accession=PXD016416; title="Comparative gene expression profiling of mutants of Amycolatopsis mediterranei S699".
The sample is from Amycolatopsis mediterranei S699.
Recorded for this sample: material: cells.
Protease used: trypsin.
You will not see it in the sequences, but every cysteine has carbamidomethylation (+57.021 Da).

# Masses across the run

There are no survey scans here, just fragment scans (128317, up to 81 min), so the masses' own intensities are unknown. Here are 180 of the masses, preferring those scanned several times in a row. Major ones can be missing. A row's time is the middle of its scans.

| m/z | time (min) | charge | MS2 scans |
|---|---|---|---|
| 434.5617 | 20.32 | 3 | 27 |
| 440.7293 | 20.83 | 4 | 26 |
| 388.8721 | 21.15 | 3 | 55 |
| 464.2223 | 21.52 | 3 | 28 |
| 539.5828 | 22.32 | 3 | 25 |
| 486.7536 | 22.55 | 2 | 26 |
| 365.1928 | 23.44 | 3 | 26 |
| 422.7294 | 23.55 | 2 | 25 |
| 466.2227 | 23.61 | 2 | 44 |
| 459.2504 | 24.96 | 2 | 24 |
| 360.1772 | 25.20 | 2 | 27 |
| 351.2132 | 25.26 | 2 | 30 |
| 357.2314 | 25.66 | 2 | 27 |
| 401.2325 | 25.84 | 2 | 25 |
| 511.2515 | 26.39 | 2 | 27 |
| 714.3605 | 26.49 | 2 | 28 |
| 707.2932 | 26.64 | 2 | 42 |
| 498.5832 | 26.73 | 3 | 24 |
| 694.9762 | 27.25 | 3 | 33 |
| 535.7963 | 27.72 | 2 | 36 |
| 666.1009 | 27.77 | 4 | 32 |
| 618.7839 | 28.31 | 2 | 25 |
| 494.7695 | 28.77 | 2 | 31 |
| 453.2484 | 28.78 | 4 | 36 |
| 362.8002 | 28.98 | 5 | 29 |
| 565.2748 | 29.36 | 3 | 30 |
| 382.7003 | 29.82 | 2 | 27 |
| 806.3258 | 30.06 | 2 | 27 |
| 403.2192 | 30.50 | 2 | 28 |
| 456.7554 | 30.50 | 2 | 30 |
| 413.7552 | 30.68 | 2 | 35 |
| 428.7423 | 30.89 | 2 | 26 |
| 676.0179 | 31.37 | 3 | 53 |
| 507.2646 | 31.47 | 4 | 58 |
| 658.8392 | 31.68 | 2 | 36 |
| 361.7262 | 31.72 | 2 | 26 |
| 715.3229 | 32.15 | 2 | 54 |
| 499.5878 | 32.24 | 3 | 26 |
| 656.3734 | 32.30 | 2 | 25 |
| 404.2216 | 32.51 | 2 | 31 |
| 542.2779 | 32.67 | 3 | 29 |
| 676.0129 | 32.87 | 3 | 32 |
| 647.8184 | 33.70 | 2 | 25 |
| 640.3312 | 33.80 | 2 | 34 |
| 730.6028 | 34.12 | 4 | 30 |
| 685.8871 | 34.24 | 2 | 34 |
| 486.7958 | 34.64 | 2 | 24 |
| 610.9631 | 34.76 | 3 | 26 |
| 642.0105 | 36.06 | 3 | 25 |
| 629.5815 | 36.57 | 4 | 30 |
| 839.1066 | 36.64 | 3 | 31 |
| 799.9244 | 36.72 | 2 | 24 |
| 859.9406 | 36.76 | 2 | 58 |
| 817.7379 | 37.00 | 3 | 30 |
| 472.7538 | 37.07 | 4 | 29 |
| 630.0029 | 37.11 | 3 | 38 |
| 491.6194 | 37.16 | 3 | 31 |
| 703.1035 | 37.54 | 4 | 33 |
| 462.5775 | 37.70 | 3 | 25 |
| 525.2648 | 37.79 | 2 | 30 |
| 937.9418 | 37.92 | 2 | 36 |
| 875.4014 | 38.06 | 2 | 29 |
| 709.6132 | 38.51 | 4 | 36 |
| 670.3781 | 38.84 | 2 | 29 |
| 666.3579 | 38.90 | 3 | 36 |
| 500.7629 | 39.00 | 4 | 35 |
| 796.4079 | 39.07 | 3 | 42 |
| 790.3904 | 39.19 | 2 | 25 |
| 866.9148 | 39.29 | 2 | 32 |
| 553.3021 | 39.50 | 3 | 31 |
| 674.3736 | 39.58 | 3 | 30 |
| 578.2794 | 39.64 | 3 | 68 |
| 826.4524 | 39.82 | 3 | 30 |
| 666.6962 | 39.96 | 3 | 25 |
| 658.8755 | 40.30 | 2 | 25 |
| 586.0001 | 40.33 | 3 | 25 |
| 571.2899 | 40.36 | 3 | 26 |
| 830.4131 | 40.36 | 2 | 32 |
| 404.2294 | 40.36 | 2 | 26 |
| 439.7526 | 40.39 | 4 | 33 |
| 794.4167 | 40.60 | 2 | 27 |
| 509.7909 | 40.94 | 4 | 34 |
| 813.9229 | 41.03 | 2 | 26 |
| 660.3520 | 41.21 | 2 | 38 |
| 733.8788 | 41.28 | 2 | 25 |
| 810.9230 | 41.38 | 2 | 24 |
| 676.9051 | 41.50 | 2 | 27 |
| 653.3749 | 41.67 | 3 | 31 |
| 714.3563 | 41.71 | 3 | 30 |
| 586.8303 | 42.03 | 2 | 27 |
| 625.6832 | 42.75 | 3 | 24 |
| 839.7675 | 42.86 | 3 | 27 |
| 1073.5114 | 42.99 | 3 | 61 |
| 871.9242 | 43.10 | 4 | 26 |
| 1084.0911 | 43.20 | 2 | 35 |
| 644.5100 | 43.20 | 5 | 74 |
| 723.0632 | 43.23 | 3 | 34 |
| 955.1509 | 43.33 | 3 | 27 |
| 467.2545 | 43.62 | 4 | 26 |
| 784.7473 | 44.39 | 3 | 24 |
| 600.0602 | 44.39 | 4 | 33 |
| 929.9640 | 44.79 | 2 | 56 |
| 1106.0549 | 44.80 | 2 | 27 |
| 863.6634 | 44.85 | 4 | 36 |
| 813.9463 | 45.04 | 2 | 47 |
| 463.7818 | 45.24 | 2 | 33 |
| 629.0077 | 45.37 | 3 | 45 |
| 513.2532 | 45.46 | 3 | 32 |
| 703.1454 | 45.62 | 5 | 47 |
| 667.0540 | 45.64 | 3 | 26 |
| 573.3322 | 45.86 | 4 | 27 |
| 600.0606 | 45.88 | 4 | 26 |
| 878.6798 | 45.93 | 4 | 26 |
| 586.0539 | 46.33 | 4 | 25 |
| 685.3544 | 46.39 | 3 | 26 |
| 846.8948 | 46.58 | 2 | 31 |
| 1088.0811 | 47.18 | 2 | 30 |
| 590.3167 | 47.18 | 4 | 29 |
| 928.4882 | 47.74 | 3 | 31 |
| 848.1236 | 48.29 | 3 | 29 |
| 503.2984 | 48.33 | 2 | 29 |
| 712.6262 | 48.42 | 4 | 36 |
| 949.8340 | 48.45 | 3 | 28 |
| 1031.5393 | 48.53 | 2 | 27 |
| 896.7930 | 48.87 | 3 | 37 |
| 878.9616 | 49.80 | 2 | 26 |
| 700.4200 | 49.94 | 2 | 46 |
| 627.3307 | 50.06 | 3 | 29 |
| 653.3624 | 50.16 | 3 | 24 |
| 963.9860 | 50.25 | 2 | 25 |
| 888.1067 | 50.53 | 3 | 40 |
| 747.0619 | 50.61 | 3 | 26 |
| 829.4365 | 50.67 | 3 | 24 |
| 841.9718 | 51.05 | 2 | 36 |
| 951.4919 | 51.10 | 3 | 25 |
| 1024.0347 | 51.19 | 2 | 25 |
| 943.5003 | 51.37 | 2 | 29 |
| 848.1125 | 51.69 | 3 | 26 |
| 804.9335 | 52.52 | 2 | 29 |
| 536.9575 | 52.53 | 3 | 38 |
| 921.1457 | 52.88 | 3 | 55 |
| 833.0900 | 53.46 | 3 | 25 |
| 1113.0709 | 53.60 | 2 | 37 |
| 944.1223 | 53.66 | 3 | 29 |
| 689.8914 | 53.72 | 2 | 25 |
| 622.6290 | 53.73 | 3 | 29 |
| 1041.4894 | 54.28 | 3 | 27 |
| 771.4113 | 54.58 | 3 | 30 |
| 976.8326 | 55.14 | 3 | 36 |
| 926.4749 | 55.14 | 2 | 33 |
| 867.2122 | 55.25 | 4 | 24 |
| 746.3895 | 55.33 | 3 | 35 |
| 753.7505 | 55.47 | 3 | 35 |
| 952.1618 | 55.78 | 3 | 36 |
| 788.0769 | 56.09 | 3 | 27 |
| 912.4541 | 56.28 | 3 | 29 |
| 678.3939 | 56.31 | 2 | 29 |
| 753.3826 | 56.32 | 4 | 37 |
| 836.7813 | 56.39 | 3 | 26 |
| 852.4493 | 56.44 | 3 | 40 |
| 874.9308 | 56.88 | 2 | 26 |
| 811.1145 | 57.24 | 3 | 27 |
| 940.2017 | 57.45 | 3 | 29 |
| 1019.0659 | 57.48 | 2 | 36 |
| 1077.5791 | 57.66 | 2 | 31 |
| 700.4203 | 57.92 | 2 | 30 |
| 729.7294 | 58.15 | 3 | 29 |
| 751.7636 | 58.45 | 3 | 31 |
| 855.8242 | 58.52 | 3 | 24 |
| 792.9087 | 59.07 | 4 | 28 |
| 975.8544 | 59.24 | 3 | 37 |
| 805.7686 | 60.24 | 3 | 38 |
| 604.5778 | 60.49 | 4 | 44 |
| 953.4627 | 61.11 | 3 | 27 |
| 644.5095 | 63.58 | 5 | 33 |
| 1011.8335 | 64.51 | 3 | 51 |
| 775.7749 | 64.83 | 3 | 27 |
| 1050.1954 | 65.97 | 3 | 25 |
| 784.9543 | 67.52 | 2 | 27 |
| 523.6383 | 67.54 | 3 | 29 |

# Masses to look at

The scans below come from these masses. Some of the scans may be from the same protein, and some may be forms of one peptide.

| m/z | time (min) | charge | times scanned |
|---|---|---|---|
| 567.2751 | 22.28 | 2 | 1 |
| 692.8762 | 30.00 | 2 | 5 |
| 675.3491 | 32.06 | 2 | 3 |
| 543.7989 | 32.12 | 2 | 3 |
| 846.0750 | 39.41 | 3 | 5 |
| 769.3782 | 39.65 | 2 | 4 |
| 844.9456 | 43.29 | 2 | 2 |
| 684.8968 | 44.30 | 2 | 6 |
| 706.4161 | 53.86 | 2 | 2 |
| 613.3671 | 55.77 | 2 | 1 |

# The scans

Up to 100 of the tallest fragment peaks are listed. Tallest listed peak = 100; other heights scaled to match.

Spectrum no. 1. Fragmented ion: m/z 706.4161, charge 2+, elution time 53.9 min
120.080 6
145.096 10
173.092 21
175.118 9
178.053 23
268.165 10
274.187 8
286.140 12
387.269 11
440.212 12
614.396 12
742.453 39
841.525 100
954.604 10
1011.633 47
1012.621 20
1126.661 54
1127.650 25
Ion assignments:
841.525: y7
1126.661: y10
1011.633: y9
742.453: y6
173.092: b2
286.140: int(IDG)
440.212: b5-H2O
614.396: y5
387.269: y3
145.096: a2
954.604: y8
268.165: b3-H2O
175.118: y1
274.187: y2
Leading candidate: ATIDGIVQNLLVR (confident, 99%)
Protein: Cell division FtsK/SpoIIIE (RAM_45890, A0A9R0P770)

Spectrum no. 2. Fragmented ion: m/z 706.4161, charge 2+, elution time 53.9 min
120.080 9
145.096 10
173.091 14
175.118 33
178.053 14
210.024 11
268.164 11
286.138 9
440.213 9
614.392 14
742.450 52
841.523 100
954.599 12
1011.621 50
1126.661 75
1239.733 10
Same precursor as scan 1 and at about the same time. Recurring here: that scan's b2, y1, y5, y6, y7, y8, y9 and y10.
Ion assignments:
841.523: y7
1126.661: y10
742.450: y6
1011.621: y9
175.118: y1
614.392: y5
173.091: b2
954.599: y8
268.164: b3-H2O
1239.733: y11
145.096: a2
440.213: b5-H2O
286.138: int(IDG)
Leading candidate: ATIDGIVQNLLVR (confident, 99%)
Protein: Cell division FtsK/SpoIIIE (RAM_45890, A0A9R0P770)

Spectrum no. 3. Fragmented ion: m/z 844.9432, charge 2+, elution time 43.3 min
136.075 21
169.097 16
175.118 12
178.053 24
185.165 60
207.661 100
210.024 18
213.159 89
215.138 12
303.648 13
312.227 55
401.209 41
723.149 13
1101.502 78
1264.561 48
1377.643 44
Ion assignments:
213.159: b2
1101.502: y10
185.165: a2
312.227: b3
1264.561: y11
1377.643: y12
401.209: y3
136.075: Imm-Y
175.118: y1
215.138: int(TL)
Leading candidate: IVVLYGNGETLEPER (fairly confident, 90%)
Protein: Cell division FtsK/SpoIIIE (RAM_45890, A0A9R0P770)

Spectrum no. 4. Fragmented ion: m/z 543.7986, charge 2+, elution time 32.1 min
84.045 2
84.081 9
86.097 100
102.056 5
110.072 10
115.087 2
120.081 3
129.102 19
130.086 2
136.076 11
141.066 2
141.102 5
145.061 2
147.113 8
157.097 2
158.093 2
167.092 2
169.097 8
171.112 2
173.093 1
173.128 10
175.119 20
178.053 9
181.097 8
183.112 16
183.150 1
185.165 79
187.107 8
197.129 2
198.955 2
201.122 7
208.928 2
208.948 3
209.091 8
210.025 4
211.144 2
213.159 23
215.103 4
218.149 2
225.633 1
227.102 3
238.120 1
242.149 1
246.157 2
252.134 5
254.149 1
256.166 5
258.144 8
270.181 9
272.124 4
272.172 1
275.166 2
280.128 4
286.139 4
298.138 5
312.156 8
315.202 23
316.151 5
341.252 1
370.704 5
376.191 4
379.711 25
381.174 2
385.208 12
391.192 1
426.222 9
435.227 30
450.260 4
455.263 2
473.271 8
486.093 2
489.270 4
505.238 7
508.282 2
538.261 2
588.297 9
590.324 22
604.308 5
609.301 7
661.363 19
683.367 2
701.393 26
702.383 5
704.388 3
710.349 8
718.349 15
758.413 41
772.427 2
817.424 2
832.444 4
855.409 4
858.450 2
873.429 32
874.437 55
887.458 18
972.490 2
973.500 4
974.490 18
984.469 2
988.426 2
Ion assignments:
86.097: Imm-L/I
185.165: a2
874.437: y8
213.159: b2
175.119: y1
718.349: y6
270.181: b3
505.238: y4
256.166: int(VGV)
604.308: y5
973.500: y9
817.424: y7
158.093: y1-NH3
391.192: y3
Leading candidate: LVGVNVNTDR (confident, 99%)
Protein: Cell division FtsK/SpoIIIE (RAM_45890, A0A9R0P770)

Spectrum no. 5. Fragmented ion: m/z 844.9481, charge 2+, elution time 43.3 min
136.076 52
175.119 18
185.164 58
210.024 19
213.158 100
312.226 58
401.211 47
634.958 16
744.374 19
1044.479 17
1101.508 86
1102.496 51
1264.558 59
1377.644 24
Same precursor as scan 3 and at about the same time. The peaks in common include scan 3's b2, b3, y1, y3, y10, y11 and y12.
Ion assignments:
213.158: b2
1101.508: y10
1264.558: y11
185.164: a2
312.226: b3
136.076: Imm-Y
401.211: y3
1377.644: y12
744.374: y6
175.119: y1
1044.479: y9
Leading candidate: IVVLYGNGETLEPER (confident, 99%)
Protein: Cell division FtsK/SpoIIIE (RAM_45890, A0A9R0P770)

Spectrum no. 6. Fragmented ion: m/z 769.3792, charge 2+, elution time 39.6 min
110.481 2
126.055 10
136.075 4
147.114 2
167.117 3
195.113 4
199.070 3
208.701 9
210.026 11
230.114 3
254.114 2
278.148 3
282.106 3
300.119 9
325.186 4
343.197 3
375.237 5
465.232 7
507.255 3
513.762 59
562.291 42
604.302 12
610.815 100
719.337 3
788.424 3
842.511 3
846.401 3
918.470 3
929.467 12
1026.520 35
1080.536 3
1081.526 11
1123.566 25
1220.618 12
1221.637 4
Ion assignments:
610.815: y12^2
513.762: y10^2
562.291: y11^2
1026.520: y10
1123.566: y11
929.467: y9
1220.618: y12
604.302: y6
300.119: b3-H2O
465.232: y9^2
375.237: y3
195.113: int(PP)
199.070: b2-H2O
719.337: y7
167.117: int(PP-CO)
Leading candidate: DTTPPPPIDGGDISR (confident, 99%)
Protein: HicB family protein (RAM_32340, A0A9R0P249)

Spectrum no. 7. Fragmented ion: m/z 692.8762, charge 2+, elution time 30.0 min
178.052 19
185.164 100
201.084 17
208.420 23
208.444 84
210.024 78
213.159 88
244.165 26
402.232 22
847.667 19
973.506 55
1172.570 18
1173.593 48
Ion assignments:
185.164: a2
213.159: b2
244.165: y2
402.232: y4
1172.570: y12
Leading candidate: VLAETNNAAVSAPK (tentative, 60%) or something unlisted (tentative, 40%)
Protein: Cell division FtsK/SpoIIIE (RAM_45890, A0A9R0P770), if the peptide is right

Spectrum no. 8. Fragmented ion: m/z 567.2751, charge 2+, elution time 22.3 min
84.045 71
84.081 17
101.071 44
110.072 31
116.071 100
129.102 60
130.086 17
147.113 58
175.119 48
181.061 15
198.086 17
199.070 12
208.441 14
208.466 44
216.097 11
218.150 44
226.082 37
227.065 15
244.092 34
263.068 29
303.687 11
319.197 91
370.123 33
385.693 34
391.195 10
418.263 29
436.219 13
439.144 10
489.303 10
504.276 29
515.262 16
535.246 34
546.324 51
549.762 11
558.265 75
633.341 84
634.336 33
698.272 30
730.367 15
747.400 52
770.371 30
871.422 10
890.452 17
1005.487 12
Ion assignments: no assignments
Leading candidate: no peptide assigned

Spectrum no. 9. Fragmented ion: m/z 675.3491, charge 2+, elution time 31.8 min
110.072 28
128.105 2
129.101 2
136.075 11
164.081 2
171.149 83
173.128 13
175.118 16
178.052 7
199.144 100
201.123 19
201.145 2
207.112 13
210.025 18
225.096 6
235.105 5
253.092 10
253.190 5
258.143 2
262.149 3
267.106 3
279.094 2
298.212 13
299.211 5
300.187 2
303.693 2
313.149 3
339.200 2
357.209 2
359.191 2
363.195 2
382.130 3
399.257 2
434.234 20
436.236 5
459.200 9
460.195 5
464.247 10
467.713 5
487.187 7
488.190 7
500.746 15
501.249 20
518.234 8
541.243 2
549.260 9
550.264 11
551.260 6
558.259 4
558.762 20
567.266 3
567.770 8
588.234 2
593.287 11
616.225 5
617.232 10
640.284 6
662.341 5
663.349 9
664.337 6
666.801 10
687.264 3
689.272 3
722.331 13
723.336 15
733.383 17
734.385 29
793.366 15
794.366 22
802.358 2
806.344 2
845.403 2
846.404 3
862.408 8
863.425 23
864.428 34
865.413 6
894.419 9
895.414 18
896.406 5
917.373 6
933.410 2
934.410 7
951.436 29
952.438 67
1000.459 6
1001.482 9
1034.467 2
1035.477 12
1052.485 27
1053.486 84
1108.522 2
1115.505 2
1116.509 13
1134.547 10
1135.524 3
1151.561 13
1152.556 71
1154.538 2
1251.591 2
Ion assignments:
199.144: b2
171.149: a2
951.436: y9
1052.485: y10
175.118: y1
793.366: y7
1151.561: y11
722.331: y6
298.212: b3
593.287: y5
464.247: y4
894.419: y8
518.234: y10-NH3^2
567.770: y11-NH3^2
934.410: y9-NH3
467.713: y9-NH3^2
262.149: y2
363.195: y3
399.257: b4
359.191: int(VTGT)
258.143: int(VTG)
1034.467: y10-H2O
Leading candidate: VVVTGTAEETTSR (confident, 99%)
Protein: HicB family protein (RAM_32340, A0A9R0P249)
Probable co-eluting peptide: AYDHEAIDTSAR/2 at m/z 674.81, with b2 235.105, y4 434.234, y5 549.260, y6 662.341, y7 733.383

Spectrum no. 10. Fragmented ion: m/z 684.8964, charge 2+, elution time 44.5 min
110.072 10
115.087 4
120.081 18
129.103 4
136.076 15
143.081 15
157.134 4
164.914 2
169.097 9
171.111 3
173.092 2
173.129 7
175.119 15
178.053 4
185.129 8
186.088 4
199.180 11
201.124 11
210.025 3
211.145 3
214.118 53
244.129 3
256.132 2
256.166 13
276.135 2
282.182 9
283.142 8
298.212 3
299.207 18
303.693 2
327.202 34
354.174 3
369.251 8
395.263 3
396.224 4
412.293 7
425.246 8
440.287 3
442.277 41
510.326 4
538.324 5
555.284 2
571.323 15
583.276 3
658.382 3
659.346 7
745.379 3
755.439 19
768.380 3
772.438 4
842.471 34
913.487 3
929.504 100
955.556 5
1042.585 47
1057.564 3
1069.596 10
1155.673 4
Ion assignments:
929.504: y9
214.118: b3
1042.585: y10
442.277: y4
327.202: b4
842.471: y8
755.439: y7
299.207: a4
143.081: b2
571.323: y5
175.119: y1
256.166: int(AAL)
201.124: int(LS)
169.097: int(PA)
369.251: int(AALL)
185.129: int(AL)
425.246: y4-NH3
412.293: a5
173.129: int(LS-CO)
115.087: a2
157.134: int(AL-CO)
1155.673: y11
440.287: b5
171.111: int(AV)
298.212: int(ALL)
Leading candidate: AAALLSSALEPAVR (confident, 99%)
Protein: HicB family protein (RAM_32340, A0A9R0P249)

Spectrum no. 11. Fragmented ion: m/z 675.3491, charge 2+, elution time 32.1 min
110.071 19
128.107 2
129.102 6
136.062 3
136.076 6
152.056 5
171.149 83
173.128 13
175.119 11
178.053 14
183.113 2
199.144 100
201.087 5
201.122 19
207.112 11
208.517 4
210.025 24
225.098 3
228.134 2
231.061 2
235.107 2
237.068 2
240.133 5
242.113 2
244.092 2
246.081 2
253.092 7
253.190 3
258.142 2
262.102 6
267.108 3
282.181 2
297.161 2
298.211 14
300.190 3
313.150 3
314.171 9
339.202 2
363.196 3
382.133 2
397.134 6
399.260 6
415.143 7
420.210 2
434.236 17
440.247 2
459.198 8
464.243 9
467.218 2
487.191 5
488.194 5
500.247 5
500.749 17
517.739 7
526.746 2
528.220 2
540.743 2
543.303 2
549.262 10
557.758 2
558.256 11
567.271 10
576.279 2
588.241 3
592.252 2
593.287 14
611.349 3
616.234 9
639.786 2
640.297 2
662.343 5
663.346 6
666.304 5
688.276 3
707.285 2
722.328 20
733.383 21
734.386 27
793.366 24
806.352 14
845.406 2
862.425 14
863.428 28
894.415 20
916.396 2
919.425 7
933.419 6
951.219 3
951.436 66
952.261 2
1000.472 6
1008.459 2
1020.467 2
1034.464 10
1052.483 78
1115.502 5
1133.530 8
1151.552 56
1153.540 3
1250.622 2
The same precursor as scan 9 and at about the same time. Recurring here: that scan's y4, y5, y6, y7, y8, y9, y10 and y11.
Ion assignments:
199.144: b2
171.149: a2
1052.483: y10
951.436: y9
1151.552: y11
793.366: y7
894.415: y8
722.328: y6
201.122: int(VT)
298.211: b3
593.287: y5
173.128: int(VT-CO)
175.119: y1
1034.464: y10-H2O
567.271: y11-H2O^2
464.243: y4
1133.530: y11-H2O
517.739: y10-H2O^2
399.260: b4
933.419: y9-H2O
240.133: int(VTG-H2O)
201.087: int(AE)
363.196: y3
300.190: int(VVT)
1250.622: y12
282.181: int(VVT-H2O)
258.142: int(VTG)
467.218: y9-H2O^2
576.279: y11^2
183.113: int(VT-H2O)
526.746: y10^2
Leading candidate: VVVTGTAEETTSR (confident, 99%)
Protein: HicB family protein (RAM_32340, A0A9R0P249)
Probable co-eluting peptide: AYDHEAIDTSAR/2 at m/z 674.81, with b2 235.107, y4 434.236, b4 487.191, y5 549.262, b5 616.234, y6 662.343, y7 733.383, y8 862.425

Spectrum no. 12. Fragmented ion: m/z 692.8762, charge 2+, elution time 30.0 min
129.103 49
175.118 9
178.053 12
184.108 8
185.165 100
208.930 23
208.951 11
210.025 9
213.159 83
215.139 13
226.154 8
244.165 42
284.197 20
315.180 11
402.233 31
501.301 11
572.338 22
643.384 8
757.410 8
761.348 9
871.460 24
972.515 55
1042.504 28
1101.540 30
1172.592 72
Ion assignments:
185.165: a2
213.159: b2
1172.592: y12
972.515: y10
129.103: y1-H2O
244.165: y2
402.233: y4
1101.540: y11
871.460: y9
572.338: y6
284.197: b3
501.301: y5
226.154: y2-H2O
643.384: y7
757.410: y8
Leading candidate: VLAETNNAAVSAPK (confident, 99%)
Protein: Cell division FtsK/SpoIIIE (RAM_45890, A0A9R0P770)

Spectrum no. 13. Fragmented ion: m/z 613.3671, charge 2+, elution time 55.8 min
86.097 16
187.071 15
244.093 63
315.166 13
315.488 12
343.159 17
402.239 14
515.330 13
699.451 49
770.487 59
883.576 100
Ion assignments:
883.576: y8
244.093: b3
770.487: y7
699.451: y6
343.159: b4
86.097: Imm-L/I
187.071: b2
515.330: y4
315.166: a4
Leading candidate: DAGVLAALLLNR (confident, 99%)
Protein: mannose-6-phosphate isomerase (RAM_41165, A0A9R0P5M3)

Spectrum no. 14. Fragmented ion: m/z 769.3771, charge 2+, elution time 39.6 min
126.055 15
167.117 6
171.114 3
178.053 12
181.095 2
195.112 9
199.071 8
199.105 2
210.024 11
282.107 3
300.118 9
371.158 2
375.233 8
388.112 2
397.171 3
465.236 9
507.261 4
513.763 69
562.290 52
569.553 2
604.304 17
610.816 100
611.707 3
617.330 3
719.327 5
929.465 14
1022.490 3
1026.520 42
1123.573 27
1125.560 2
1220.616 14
The same precursor as scan 6 and at about the same time. Shared peaks include that scan's y9, y9^2, y10, y10^2, y11, y11^2, y12 and y12^2.
Ion assignments:
610.816: y12^2
513.763: y10^2
562.290: y11^2
1026.520: y10
1123.573: y11
604.304: y6
1220.616: y12
929.465: y9
300.118: b3-H2O
195.112: int(PP)
465.236: y9^2
375.233: y3
199.071: b2-H2O
167.117: int(PP-CO)
719.327: y7
397.171: b4-H2O
617.330: int(PPPPID)
171.114: int(TP-CO)
181.095: int(TP-H2O)
199.105: int(TP)
Leading candidate: DTTPPPPIDGGDISR (confident, 99%)
Protein: HicB family protein (RAM_32340, A0A9R0P249)

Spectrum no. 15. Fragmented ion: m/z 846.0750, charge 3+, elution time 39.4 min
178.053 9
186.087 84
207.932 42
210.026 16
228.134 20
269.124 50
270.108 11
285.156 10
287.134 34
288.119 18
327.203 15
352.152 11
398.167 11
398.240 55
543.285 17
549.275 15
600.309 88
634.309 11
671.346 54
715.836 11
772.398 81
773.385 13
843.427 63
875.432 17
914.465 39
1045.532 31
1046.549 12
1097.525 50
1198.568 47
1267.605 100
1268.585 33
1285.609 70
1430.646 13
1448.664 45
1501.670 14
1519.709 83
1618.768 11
Ion assignments: no assignments
Leading candidate: not identified

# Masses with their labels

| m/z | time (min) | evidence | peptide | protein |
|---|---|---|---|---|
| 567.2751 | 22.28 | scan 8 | unknown | - |
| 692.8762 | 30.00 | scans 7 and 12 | VLAETNNAAVSAPK | Cell division FtsK/SpoIIIE (A0A9R0P770) |
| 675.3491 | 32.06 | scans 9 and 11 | VVVTGTAEETTSR | HicB family protein (A0A9R0P249) |
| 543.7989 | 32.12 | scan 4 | LVGVNVNTDR | Cell division FtsK/SpoIIIE (A0A9R0P770) |
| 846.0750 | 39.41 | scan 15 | unknown | - |
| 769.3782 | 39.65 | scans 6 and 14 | DTTPPPPIDGGDISR | HicB family protein (A0A9R0P249) |
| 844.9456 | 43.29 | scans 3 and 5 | IVVLYGNGETLEPER | Cell division FtsK/SpoIIIE (A0A9R0P770) |
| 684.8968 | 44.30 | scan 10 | AAALLSSALEPAVR | HicB family protein (A0A9R0P249) |
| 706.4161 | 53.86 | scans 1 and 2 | ATIDGIVQNLLVR | Cell division FtsK/SpoIIIE (A0A9R0P770) |
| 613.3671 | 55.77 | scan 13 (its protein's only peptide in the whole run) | DAGVLAALLLNR | mannose-6-phosphate isomerase (A0A9R0P5M3) (rests on one peptide) |

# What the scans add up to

- Scans 1, 2, 3, 4, 5 and 12: 4 peptides of Cell division FtsK/SpoIIIE (RAM_45890, A0A9R0P770). These scans cover residues 170-182, 268-282, 468-477 and 595-608 of its 909 residues. Scan 7 may belong here too.
- Scans 6, 9, 10, 11 and 14: 3 peptides of HicB family protein (RAM_32340, A0A9R0P249). These scans cover residues 28-41, 75-87 and 92-106 of its 173 residues.